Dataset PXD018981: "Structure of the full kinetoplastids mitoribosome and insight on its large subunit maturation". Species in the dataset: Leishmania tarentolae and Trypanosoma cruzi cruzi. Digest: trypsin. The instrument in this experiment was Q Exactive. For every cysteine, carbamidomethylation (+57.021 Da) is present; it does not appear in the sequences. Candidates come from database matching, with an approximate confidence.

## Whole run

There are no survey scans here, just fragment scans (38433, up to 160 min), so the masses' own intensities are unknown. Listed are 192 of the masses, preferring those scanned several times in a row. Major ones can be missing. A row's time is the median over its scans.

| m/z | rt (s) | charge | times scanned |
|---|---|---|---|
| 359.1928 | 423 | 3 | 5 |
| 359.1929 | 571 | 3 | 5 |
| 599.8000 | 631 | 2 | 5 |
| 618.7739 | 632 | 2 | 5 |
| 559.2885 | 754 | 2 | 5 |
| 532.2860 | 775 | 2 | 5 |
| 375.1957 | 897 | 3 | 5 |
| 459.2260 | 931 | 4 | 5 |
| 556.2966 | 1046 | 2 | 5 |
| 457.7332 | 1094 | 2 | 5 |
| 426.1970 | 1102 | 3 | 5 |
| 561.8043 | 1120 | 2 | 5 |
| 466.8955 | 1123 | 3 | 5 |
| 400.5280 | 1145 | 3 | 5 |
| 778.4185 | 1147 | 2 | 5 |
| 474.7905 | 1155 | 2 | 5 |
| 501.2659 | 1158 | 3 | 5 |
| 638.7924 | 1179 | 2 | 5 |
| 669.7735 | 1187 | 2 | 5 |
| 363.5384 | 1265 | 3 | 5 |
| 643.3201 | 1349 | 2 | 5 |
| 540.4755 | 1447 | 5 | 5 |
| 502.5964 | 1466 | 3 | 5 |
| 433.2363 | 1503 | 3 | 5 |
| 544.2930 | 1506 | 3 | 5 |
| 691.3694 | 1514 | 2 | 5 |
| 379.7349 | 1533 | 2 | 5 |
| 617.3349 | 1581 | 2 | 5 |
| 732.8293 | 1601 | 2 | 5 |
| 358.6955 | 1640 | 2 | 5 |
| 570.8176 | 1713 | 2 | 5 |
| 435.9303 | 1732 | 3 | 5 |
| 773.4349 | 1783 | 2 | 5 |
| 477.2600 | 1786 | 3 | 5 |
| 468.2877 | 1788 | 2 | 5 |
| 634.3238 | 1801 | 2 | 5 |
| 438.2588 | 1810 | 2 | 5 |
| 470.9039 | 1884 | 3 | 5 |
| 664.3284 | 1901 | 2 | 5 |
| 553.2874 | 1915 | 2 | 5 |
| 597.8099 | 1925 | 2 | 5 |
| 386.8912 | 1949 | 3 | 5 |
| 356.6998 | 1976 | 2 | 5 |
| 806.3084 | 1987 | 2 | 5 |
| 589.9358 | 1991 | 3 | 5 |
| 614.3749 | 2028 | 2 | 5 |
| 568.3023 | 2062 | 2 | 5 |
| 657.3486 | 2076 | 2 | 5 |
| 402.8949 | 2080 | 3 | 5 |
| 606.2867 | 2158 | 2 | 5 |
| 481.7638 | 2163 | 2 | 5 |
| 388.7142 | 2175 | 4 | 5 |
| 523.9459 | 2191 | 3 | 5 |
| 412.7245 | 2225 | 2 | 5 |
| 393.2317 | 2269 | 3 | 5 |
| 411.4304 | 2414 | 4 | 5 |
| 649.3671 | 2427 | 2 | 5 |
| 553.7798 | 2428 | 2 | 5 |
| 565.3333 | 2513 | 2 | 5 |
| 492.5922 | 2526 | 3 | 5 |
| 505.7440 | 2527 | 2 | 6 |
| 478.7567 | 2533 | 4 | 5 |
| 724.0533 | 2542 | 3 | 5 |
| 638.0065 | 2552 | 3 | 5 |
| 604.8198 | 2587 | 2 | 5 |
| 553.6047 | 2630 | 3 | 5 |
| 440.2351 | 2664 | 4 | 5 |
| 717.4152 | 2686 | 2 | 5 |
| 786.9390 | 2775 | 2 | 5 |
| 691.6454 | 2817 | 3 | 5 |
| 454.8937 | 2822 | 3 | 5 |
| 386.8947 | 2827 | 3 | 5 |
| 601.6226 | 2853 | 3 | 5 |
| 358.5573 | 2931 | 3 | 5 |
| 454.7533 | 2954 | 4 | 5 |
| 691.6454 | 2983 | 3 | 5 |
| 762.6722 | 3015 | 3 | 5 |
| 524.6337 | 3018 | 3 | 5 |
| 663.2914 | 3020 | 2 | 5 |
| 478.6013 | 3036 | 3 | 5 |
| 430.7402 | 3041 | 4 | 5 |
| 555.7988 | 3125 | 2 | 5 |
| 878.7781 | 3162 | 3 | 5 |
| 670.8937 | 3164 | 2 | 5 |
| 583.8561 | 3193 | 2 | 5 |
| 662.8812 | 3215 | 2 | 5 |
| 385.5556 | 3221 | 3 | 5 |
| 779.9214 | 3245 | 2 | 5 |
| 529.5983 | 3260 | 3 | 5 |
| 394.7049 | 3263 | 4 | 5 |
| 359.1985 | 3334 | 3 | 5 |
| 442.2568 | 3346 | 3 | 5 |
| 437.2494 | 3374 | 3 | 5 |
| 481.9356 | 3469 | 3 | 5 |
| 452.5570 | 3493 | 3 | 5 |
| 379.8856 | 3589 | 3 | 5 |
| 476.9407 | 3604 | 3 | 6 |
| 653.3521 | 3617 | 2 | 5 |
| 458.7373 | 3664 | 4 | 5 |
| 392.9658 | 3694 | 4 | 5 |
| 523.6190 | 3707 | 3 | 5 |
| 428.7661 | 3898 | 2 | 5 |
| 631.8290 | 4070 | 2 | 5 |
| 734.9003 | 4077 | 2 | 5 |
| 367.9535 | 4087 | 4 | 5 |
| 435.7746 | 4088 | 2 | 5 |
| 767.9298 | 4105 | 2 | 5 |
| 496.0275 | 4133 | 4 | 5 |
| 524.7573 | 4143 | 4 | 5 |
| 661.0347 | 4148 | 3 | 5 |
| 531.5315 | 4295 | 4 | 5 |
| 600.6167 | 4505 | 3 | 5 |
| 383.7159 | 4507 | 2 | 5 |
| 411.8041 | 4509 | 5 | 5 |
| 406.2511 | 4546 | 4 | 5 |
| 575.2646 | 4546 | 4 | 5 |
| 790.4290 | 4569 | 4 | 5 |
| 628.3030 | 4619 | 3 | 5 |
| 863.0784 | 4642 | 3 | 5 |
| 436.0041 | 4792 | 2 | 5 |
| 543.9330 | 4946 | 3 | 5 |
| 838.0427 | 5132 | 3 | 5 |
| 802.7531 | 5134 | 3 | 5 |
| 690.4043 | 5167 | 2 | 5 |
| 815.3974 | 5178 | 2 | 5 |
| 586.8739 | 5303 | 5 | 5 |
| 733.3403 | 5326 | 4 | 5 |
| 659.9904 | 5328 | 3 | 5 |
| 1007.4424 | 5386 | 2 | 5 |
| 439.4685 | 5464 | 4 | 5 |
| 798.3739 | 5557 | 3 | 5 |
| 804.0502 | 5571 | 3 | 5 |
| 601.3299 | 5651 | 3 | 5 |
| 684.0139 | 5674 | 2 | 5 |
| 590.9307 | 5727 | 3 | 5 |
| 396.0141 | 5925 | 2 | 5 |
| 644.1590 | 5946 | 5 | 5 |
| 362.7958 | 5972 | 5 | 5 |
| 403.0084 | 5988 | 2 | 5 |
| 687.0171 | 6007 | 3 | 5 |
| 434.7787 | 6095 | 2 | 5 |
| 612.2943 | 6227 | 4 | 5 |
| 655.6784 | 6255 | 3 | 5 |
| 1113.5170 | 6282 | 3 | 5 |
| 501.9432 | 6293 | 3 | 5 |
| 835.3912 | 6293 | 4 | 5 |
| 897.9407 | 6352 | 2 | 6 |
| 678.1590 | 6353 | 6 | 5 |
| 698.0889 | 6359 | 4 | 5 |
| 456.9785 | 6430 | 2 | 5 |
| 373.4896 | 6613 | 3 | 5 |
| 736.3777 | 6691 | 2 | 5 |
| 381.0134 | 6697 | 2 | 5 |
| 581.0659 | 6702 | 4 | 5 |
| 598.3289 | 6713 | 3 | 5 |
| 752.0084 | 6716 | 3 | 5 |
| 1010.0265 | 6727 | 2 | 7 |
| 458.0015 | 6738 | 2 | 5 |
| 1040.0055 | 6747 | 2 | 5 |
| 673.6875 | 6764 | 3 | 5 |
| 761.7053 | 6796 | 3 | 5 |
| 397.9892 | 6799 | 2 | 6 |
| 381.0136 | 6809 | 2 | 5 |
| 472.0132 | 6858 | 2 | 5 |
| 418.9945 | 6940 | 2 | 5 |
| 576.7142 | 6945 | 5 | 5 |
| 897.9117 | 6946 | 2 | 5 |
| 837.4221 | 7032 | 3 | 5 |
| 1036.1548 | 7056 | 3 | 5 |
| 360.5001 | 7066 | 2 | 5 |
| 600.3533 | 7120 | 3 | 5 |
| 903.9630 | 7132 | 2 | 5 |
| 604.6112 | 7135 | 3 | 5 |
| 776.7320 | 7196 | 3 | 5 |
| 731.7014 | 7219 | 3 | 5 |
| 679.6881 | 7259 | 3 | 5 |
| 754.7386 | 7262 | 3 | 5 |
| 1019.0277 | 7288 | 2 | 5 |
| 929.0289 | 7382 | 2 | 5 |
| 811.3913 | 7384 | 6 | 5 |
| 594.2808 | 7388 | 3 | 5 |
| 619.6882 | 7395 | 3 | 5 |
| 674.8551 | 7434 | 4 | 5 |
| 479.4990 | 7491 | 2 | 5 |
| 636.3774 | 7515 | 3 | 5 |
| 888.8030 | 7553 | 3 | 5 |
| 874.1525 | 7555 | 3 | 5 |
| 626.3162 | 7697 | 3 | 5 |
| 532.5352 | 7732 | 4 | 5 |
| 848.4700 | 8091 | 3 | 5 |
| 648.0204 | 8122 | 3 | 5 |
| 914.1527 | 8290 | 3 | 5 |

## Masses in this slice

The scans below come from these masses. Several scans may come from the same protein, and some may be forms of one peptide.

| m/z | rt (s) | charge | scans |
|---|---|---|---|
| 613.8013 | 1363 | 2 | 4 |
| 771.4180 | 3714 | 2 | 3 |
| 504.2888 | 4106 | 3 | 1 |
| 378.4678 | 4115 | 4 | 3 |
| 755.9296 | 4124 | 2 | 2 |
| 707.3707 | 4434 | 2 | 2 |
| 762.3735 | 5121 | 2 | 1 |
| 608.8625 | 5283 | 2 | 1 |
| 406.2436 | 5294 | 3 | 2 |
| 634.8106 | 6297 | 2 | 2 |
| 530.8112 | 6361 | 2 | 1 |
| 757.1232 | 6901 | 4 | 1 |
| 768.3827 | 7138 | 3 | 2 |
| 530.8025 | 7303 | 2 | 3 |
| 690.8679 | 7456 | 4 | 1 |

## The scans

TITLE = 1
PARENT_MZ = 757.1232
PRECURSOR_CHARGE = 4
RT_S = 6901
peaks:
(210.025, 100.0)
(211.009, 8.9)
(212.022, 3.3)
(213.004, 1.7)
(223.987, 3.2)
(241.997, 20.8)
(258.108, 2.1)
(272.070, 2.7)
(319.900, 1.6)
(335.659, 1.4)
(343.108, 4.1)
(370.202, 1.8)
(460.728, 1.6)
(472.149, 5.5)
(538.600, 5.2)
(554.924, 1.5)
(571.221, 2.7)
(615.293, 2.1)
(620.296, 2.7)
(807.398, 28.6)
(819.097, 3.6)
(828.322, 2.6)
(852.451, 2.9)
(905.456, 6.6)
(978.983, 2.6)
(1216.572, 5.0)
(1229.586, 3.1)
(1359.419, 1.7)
Identified fragments: 807.398 y(16)++, 905.456 y(18)++, 472.149 b(4)+, 538.600 y(16)+++, 1216.572 b(11)+, 343.108 b(3)+, 819.097 y(24)+++, 1229.586 y(12)+, 571.221 b(5)+, 272.070 b(2)+, 620.296 y(6)+, 978.983 y(19)++, 828.322 b(8)+, 258.108 int GEA, 615.293 y(12)++
Peptide call: [Gln->pyro-Glu]-QCAEVGEALKFPVPSSLSAGEHKDATASR
Confidence: 90%
Other possibilities: n/a
From: Uncharacterized protein (C3747_211g30, A0A2V2VUA8, Trypanosoma cruzi)

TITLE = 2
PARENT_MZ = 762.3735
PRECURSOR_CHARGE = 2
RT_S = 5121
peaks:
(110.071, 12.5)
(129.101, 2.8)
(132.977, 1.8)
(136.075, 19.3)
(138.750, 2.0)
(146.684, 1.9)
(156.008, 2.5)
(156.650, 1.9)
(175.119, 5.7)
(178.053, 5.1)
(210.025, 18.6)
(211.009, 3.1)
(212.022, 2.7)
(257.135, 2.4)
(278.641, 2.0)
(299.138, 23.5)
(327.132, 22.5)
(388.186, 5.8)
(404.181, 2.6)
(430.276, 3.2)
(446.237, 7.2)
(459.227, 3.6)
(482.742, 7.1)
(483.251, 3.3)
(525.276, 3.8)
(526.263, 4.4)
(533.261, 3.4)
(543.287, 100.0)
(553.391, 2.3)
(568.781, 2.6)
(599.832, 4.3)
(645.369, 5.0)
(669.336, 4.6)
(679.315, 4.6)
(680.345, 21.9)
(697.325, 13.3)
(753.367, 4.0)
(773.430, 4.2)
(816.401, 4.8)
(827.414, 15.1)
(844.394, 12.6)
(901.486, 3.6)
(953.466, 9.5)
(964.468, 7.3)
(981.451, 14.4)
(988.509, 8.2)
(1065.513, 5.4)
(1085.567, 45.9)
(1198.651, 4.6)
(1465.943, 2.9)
Identified fragments: 543.287 y(5)+, 680.345 y(6)+, 136.075 imm Y, 827.414 y(7)+, 981.451 b(8)+, 697.325 b(6)+, 844.394 b(7)+, 110.071 imm H, 964.468 y(8)+, 446.237 y(4)+, 482.742 y(8)++, 388.186 b(3)+, 175.119 y(1)+, 1065.513 y(9)+, 816.401 a(7)+, 679.315 b(6)-H2O+, 669.336 a(6)+, 526.263 y(5)-NH3+, 753.367 prec-H2O++, 525.276 y(5)-H2O+, 459.227 b(4)+, 533.261 y(9)++, 568.781 y(10)++
Peptide call: [Gln->pyro-Glu]-QLYATHFHPPSSR
Confidence: 99%
Other possibilities: n/a
From: Uncharacterized protein (C3747_211g30, A0A2V2VUA8, Trypanosoma cruzi)
Probably co-isolated: YYLPSQQSQALAR, charge 2, m/z 762.90; its peaks: 327.132 b(2)+, 430.276 y(4)+, 645.369 y(6)+, 901.486 y(8)+, 988.509 y(9)+, 1085.567 y(10)+, 1198.651 y(11)+

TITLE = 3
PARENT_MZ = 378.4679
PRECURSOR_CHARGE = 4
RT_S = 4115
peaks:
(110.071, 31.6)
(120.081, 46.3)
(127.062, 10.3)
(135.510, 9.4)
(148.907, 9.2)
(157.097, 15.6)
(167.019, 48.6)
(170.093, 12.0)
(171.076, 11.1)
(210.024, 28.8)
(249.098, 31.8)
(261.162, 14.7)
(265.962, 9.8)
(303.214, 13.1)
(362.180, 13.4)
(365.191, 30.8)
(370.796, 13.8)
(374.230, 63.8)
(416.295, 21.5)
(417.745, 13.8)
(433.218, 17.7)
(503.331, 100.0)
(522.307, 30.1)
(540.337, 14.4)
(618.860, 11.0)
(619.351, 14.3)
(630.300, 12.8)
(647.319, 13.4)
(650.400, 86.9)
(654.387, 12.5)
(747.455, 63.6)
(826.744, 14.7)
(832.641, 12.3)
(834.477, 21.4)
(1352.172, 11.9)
Identified fragments: 503.331 y(4)+, 650.400 y(5)+, 374.230 y(6)++, 747.455 y(6)+, 120.081 imm F, 110.071 imm H, 365.191 b(3)+, 416.295 y(3)+, 834.477 y(7)+, 417.745 y(7)++, 303.214 y(2)+
Peptide call: VQHLAQSPFSLRK
Confidence: 99%
Other possibilities: n/a
From: Uncharacterized protein (C3747_211g30, A0A2V2VUA8, Trypanosoma cruzi)

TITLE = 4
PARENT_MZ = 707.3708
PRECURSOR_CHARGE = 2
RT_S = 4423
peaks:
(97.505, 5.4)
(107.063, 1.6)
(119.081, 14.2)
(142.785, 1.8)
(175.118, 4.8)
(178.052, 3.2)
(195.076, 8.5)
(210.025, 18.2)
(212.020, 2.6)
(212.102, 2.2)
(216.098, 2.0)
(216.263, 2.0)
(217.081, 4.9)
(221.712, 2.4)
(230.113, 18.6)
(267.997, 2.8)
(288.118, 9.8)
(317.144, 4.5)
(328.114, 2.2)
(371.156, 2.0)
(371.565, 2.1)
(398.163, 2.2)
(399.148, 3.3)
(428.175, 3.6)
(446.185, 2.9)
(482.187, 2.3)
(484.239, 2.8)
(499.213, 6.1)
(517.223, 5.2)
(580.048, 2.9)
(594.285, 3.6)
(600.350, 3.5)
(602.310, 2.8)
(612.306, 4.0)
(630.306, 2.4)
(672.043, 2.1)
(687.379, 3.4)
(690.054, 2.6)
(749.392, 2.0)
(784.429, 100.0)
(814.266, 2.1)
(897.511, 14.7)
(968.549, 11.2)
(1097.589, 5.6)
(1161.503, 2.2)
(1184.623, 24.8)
Identified fragments: 784.429 y(7)+, 1184.623 y(11)+, 230.113 b(2)+, 897.511 y(8)+, 968.549 y(9)+, 288.118 int SEA, 499.213 b(5)-H2O+, 1097.589 y(10)+, 517.223 b(5)+, 217.081 int SE, 175.118 y(1)+, 317.144 b(3)+, 428.175 b(4)-H2O+, 600.350 y(5)+, 687.379 y(6)+, 446.185 b(4)+, 602.310 a(6)+, 630.306 b(6)+, 212.102 b(2)-H2O+, 216.098 int QS
Peptide call: TQSEALPSPSLQR
Confidence: 99%
Other possibilities: n/a
From: Uncharacterized protein (C3747_211g30, A0A2V2VUA8, Trypanosoma cruzi)

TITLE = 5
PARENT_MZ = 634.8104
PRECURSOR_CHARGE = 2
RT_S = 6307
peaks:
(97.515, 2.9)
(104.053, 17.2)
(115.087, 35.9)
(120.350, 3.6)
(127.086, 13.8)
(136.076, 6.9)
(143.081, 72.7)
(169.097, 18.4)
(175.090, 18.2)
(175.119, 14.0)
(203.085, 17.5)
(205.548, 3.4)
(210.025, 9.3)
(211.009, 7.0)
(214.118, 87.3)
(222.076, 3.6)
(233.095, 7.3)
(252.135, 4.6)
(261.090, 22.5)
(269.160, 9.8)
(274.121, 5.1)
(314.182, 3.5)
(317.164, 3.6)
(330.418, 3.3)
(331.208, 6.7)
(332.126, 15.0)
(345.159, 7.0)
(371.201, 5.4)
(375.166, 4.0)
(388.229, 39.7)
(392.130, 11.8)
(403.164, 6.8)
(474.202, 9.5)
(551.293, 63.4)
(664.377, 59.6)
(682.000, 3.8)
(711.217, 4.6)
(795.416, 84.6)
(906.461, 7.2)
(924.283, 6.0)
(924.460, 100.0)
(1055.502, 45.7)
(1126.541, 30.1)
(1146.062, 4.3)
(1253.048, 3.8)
Identified fragments: 924.460 y(8)+, 214.118 b(3)+, 795.416 y(7)+, 143.081 b(2)+, 551.293 y(5)+, 664.377 y(6)+, 1055.502 y(9)+, 388.229 y(4)+, 115.087 a(2)+, 1126.541 y(10)+, 261.090 int ME, 175.090 int AM-CO, 203.085 int AM, 104.053 imm M, 332.126 int AME, 175.119 y(1)+, 392.130 int MEM, 474.202 b(5)+, 233.095 int ME-CO, 345.159 b(4)+, 136.076 imm Y, 403.164 int AAME, 331.208 y(3)+, 371.201 y(4)-NH3+, 274.121 int AAM, 317.164 a(4)+, 314.182 y(3)-NH3+
Peptide call: AAAMEMLYGGVR
Confidence: 99%
Other possibilities: n/a
From: Uncharacterized protein (C3747_211g30, A0A2V2VUA8, Trypanosoma cruzi)

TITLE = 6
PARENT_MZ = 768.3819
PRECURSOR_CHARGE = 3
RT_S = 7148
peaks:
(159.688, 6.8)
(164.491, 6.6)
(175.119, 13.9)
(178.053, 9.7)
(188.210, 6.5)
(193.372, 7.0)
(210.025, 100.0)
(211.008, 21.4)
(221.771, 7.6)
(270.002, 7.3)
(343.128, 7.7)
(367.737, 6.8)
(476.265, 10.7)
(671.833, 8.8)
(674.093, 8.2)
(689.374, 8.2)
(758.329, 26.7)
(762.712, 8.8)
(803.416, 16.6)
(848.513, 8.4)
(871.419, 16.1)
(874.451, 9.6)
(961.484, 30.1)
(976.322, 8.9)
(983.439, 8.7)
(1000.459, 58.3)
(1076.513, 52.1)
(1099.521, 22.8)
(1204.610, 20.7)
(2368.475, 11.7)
Identified fragments: 1000.459 b(8)+, 1076.513 y(10)+, 961.484 y(9)+, 758.329 b(6)+, 1099.521 b(9)+, 1204.610 y(11)+, 803.416 y(7)+, 871.419 b(7)+, 175.119 y(1)+, 476.265 y(4)+, 874.451 y(8)+, 762.712 prec-NH3+++, 671.833 b(11)++, 983.439 b(8)-NH3+, 689.374 y(6)+
Peptide call: ERDDLELEVKDSANNVMGLR
Confidence: 99%
Other possibilities: n/a
From: Uncharacterized protein (C3747_211g30, A0A2V2VUA8, Trypanosoma cruzi)

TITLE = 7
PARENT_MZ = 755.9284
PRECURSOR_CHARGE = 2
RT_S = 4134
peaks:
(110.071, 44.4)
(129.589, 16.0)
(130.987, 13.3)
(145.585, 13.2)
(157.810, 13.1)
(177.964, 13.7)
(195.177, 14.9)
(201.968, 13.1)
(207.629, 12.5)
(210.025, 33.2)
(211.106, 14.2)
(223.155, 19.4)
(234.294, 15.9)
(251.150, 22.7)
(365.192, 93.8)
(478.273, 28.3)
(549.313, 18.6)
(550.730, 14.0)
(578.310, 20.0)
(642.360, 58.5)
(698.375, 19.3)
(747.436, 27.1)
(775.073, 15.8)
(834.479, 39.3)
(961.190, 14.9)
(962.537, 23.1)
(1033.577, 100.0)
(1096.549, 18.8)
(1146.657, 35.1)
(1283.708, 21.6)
Identified fragments: 1033.577 y(9)+, 365.192 b(3)+, 642.360 y(11)++, 110.071 imm H, 834.479 y(7)+, 1146.657 y(10)+, 478.273 b(4)+, 962.537 y(8)+, 251.150 int HL, 1283.708 y(11)+, 223.155 int HL-CO, 549.313 b(5)+, 211.106 b(2)-NH3+
Peptide call: VQHLAQSPFSLRK
Confidence: 90%
Other possibilities: n/a
From: Uncharacterized protein (C3747_211g30, A0A2V2VUA8, Trypanosoma cruzi)

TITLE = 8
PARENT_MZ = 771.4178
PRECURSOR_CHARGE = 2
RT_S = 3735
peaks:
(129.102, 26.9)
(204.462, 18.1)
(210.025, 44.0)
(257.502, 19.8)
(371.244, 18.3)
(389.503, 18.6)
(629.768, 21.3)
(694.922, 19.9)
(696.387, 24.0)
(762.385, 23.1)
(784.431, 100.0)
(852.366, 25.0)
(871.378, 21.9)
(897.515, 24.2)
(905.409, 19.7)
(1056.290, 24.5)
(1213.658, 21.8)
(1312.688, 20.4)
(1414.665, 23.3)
Compared with scan 4, this peptide measures about 128.09 Da heavier. Shared peaks include scan 4's y(7)+ and y(8)+. Shifted by that mass: scan 4's y(11)+ to 1312.688 (y(12)+ here).
Identified fragments: 784.431 y(7)+, 897.515 y(8)+, 1312.688 y(12)+
Peptide call: KTQSEALPSPSLQR
Confidence: 60%
Other possibilities: n/a
From: Uncharacterized protein (C3747_211g30, A0A2V2VUA8, Trypanosoma cruzi), if the peptide is right

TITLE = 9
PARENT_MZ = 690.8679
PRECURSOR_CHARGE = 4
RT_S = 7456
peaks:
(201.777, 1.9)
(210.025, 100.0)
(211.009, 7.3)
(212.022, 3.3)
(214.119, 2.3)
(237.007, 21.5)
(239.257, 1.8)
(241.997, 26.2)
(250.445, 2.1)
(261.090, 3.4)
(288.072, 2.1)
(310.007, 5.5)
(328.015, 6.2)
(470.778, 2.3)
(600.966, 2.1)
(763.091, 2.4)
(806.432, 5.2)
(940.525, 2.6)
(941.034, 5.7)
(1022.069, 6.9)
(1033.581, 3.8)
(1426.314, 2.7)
Identified fragments: 1022.069 y(18)++, 1033.581 y(9)+, 763.091 y(20)+++, 214.119 b(3)+
Peptide call: AAAMEMLYGGVRVQHLAQSPFSLRK
Confidence: 60%
Other possibilities: n/a
From: Uncharacterized protein (C3747_211g30, A0A2V2VUA8, Trypanosoma cruzi), if the peptide is right

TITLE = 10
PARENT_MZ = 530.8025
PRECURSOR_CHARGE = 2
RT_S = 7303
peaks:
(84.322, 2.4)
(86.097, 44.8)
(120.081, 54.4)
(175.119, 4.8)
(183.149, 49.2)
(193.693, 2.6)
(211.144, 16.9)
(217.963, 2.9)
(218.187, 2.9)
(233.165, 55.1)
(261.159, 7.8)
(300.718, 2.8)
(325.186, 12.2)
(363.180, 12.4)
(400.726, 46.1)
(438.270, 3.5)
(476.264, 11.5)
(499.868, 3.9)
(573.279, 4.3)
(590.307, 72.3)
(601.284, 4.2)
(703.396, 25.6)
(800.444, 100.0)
Identified fragments: 800.444 y(7)+, 590.307 y(5)+, 233.165 a(2)+, 120.081 imm F, 183.149 int PI-CO, 400.726 y(7)++, 86.097 imm L/I, 703.396 y(6)+, 211.144 int PI, 363.180 y(3)+, 325.186 int PIN, 476.264 y(4)+, 261.159 b(2)+, 175.119 y(1)+, 573.279 y(5)-NH3+, 438.270 int PINI
Peptide call: LFPINIGMR
Confidence: 99%
Other possibilities: n/a
From: Uncharacterized protein (C3747_211g30, A0A2V2VUA8, Trypanosoma cruzi)

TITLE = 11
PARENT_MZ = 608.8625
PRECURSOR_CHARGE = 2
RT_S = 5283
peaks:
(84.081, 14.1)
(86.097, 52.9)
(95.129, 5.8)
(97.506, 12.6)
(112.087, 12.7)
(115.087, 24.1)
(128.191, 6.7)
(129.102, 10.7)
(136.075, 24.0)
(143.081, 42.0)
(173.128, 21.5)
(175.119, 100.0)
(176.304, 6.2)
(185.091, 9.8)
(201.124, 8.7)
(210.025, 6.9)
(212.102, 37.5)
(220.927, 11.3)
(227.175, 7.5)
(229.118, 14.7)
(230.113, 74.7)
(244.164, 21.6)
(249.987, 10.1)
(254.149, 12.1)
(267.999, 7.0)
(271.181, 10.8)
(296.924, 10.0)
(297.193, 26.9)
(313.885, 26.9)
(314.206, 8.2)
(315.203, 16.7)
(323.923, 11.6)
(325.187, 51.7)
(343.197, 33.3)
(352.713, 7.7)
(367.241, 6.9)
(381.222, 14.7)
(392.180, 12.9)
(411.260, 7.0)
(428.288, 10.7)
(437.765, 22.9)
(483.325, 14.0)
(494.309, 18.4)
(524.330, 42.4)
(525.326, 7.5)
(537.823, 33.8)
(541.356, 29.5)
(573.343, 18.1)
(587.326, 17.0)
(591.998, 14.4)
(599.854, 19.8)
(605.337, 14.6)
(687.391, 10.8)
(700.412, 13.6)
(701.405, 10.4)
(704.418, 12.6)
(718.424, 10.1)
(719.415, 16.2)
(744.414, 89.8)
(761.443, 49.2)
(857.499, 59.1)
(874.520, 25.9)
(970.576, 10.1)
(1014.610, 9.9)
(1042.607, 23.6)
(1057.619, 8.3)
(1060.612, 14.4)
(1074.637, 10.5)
Identified fragments: 175.119 y(1)+, 744.414 y(6)-NH3+, 230.113 b(3)+, 857.499 y(7)-NH3+, 86.097 imm L/I, 325.187 b(4)-H2O+, 761.443 y(6)+, 524.330 y(4)-NH3+, 143.081 b(2)+, 212.102 b(3)-H2O+, 537.823 y(9)++, 343.197 b(4)+, 541.356 y(4)+, 874.520 y(7)+, 115.087 a(2)+, 136.075 imm Y, 1042.607 b(10)+, 437.765 y(7)++, 173.128 int SL-CO, 599.854 prec-H2O++, 494.309 y(8)++, 573.343 y(10)++, 315.203 a(4)+, 381.222 y(6)++, 112.087 imm R-NH3, 704.418 y(5)+, 687.391 y(5)-NH3+, 1074.637 y(9)+, 970.576 y(8)-NH3+, 1014.610 a(10)+, 201.124 int SL, 1057.619 y(9)-NH3+, 314.206 int SLL, 352.713 y(5)++, 227.175 int LL, 367.241 int PLR
Peptide call: AASLLGYPLRR
Confidence: 99%
Other possibilities: n/a
From: Uncharacterized protein (C3747_211g30, A0A2V2VUA8, Trypanosoma cruzi)

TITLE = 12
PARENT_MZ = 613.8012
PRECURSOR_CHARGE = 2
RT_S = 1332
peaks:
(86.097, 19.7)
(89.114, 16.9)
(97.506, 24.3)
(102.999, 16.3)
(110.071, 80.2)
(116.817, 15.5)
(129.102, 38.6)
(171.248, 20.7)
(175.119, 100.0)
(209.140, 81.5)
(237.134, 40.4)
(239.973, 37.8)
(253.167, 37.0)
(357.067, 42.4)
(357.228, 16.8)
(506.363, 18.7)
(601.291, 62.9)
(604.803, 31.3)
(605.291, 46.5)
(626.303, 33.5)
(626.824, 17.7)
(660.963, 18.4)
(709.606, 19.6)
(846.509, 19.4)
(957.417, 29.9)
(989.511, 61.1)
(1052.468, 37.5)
Identified fragments: 175.119 y(1)+, 601.291 b(5)+, 605.291 prec-NH3++, 1052.468 b(8)+, 253.167 b(2)-NH3+, 626.303 y(4)+, 604.803 prec-H2O++, 957.417 y(7)+, 86.097 imm L/I, 357.228 b(3)+
Peptide call: LRSEDCYKR
Confidence: 95%
Other possibilities: n/a
From: Uncharacterized protein (C3747_211g30, A0A2V2VUA8, Trypanosoma cruzi)

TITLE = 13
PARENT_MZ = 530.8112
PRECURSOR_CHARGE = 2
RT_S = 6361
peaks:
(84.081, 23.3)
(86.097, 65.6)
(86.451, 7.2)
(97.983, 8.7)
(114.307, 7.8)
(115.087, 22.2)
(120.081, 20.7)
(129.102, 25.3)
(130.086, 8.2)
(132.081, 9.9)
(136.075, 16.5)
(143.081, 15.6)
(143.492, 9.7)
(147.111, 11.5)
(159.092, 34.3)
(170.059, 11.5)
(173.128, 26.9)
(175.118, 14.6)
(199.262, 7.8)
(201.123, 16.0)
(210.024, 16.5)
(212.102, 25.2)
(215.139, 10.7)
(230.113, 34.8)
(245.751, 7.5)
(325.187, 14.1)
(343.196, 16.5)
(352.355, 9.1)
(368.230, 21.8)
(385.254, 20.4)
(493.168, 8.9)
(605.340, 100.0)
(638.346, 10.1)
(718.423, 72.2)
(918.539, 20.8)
Compared with scan 11, this peptide measures about 156.10 Da lighter. Recurring here: that scan's b(2)+, b(3)+, b(4)+ and y(1)+. Shifted by that mass: scan 11's y(4)+ to 385.254 (y(3)+ here), y(6)+ to 605.340 (y(5)+ here), y(7)+ to 718.423 (y(6)+ here), y(9)+ to 918.539 (y(8)+ here).
Identified fragments: 605.340 y(5)+, 718.423 y(6)+, 86.097 imm L/I, 230.113 b(3)+, 173.128 int SL-CO, 212.102 b(3)-H2O+, 115.087 a(2)+, 368.230 y(3)-NH3+, 918.539 y(8)+, 385.254 y(3)+, 136.075 imm Y, 343.196 b(4)+, 201.123 int SL, 143.081 b(2)+, 175.118 y(1)+, 325.187 b(4)-H2O+
Peptide call: AASLLGYPLR
Confidence: 99%
Other possibilities: n/a
From: Uncharacterized protein (C3747_211g30, A0A2V2VUA8, Trypanosoma cruzi)

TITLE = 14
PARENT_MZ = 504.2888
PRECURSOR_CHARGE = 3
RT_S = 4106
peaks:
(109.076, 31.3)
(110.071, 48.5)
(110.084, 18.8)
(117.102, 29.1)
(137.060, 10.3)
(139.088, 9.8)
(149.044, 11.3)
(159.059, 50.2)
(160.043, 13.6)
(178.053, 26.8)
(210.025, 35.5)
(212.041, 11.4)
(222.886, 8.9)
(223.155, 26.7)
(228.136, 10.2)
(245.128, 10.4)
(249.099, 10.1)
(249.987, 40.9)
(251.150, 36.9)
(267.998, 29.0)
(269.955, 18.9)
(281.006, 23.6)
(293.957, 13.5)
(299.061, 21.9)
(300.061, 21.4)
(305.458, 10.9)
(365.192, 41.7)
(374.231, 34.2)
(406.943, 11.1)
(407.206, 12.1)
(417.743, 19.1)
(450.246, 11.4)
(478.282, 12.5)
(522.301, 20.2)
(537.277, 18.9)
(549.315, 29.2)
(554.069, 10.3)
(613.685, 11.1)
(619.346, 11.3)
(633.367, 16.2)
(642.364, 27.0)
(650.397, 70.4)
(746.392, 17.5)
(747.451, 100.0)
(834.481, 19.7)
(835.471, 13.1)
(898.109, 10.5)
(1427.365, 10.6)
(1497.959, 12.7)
The same neutral mass as scan 3, in a different charge state and at about the same time. Shared peaks include that scan's b(3)+, y(5)+, y(6)+, y(6)++, y(7)+ and y(7)++.
Identified fragments: 747.451 y(6)+, 650.397 y(5)+, 110.071 imm H, 365.192 b(3)+, 374.231 y(6)++, 549.315 b(5)+, 642.364 y(11)++, 834.481 y(7)+, 417.743 y(7)++, 746.392 b(7)-H2O+, 633.367 y(5)-NH3+, 478.282 b(4)+, 450.246 int QHLA, 228.136 b(2)+
Peptide call: VQHLAQSPFSLRK
Confidence: 99%
Other possibilities: n/a
From: Uncharacterized protein (C3747_211g30, A0A2V2VUA8, Trypanosoma cruzi)

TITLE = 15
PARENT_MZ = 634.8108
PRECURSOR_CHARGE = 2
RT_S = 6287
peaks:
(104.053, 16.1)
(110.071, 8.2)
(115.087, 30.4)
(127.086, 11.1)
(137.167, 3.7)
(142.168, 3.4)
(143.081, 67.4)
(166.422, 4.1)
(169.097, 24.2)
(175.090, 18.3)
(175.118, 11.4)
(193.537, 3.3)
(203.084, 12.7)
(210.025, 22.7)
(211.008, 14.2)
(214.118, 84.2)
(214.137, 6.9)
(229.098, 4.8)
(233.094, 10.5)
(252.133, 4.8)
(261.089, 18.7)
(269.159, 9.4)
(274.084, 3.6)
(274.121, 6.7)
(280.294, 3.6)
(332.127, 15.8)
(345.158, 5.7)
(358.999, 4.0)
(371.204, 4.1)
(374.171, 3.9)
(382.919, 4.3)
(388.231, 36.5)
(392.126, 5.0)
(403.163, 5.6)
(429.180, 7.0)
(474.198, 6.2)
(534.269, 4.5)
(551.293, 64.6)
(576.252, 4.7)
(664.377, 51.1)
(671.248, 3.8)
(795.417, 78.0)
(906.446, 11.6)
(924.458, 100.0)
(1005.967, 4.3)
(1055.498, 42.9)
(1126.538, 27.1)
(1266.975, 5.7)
Same precursor as scan 5 and at about the same time. Shared peaks include that scan's y(1)+, y(4)+, y(5)+, y(6)+, y(7)+, y(8)+, y(9)+ and y(10)+.
Identified fragments: 924.458 y(8)+, 214.118 b(3)+, 795.417 y(7)+, 143.081 b(2)+, 551.293 y(5)+, 664.377 y(6)+, 1055.498 y(9)+, 388.231 y(4)+, 115.087 a(2)+, 1126.538 y(10)+, 261.089 int ME, 175.090 int AM-CO, 104.053 imm M, 332.127 int AME, 203.084 int AM, 906.446 y(8)-H2O+, 175.118 y(1)+, 233.094 int ME-CO, 274.121 int AAM, 474.198 b(5)+, 345.158 b(4)+, 403.163 int AAME, 534.269 y(5)-NH3+, 371.204 y(4)-NH3+, 374.171 int EML
Peptide call: AAAMEMLYGGVR
Confidence: 99%
Other possibilities: n/a
From: Uncharacterized protein (C3747_211g30, A0A2V2VUA8, Trypanosoma cruzi)

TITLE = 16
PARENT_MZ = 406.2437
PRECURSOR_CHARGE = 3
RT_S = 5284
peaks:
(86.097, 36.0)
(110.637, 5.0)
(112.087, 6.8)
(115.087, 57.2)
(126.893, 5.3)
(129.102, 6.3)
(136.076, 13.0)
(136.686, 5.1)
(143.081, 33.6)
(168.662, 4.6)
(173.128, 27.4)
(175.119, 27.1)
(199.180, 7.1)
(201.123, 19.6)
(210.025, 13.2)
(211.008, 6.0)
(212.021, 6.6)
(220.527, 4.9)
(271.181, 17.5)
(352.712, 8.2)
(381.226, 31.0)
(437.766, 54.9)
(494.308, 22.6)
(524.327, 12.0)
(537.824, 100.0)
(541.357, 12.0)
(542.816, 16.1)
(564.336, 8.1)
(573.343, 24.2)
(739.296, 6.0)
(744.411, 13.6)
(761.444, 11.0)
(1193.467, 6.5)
Same neutral mass as scan 11, at another charge and at about the same time. Shared peaks include that scan's y(4)+, y(5)++, y(6)+, y(6)++, y(7)++, y(8)++, y(9)++ and y(10)++.
Identified fragments: 537.824 y(9)++, 115.087 a(2)+, 437.766 y(7)++, 86.097 imm L/I, 143.081 b(2)+, 381.226 y(6)++, 173.128 int SL-CO, 175.119 y(1)+, 573.343 y(10)++, 494.308 y(8)++, 201.123 int SL, 271.181 y(4)++, 744.411 y(6)-NH3+, 136.076 imm Y, 541.357 y(4)+, 524.327 y(4)-NH3+, 761.444 y(6)+, 352.712 y(5)++, 564.336 y(10)-H2O++, 112.087 imm R-NH3
Peptide call: AASLLGYPLRR
Confidence: 99%
Other possibilities: n/a
From: Uncharacterized protein (C3747_211g30, A0A2V2VUA8, Trypanosoma cruzi)

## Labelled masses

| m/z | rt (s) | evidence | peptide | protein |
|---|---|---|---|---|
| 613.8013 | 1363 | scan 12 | LRSEDCYKR | Uncharacterized protein (A0A2V2VUA8) |
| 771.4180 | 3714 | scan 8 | KTQSEALPSPSLQR (uncertain) | Uncharacterized protein (A0A2V2VUA8), if the peptide is right |
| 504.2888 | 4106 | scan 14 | VQHLAQSPFSLRK | Uncharacterized protein (A0A2V2VUA8) |
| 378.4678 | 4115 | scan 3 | VQHLAQSPFSLRK | Uncharacterized protein (A0A2V2VUA8) |
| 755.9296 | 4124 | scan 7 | VQHLAQSPFSLRK | Uncharacterized protein (A0A2V2VUA8) |
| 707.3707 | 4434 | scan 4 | TQSEALPSPSLQR | Uncharacterized protein (A0A2V2VUA8) |
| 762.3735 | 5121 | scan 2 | [Gln->pyro-Glu]-QLYATHFHPPSSR | Uncharacterized protein (A0A2V2VUA8) |
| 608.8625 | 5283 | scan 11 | AASLLGYPLRR | Uncharacterized protein (A0A2V2VUA8) |
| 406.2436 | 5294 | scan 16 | AASLLGYPLRR | Uncharacterized protein (A0A2V2VUA8) |
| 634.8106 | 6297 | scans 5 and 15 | AAAMEMLYGGVR | Uncharacterized protein (A0A2V2VUA8) |
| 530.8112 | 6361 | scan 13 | AASLLGYPLR | Uncharacterized protein (A0A2V2VUA8) |
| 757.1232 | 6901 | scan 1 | [Gln->pyro-Glu]-QCAEVGEALKFPVPSSLSAGEHKDATASR | Uncharacterized protein (A0A2V2VUA8) |
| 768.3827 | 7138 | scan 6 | ERDDLELEVKDSANNVMGLR | Uncharacterized protein (A0A2V2VUA8) |
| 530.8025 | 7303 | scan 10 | LFPINIGMR | Uncharacterized protein (A0A2V2VUA8) |
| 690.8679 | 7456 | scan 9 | AAAMEMLYGGVRVQHLAQSPFSLRK (uncertain) | Uncharacterized protein (A0A2V2VUA8), if the peptide is right |

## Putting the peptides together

- Scans 1, 2, 3, 4, 5, 6, 7, 10, 11, 12, 13, 14, 15 and 16: 10 peptides of Uncharacterized protein (C3747_211g30, A0A2V2VUA8, Trypanosoma cruzi). These scans cover residues 11-88, 96-104 and 110-151 of its 245 residues. Scans 8 and 9 may belong here too.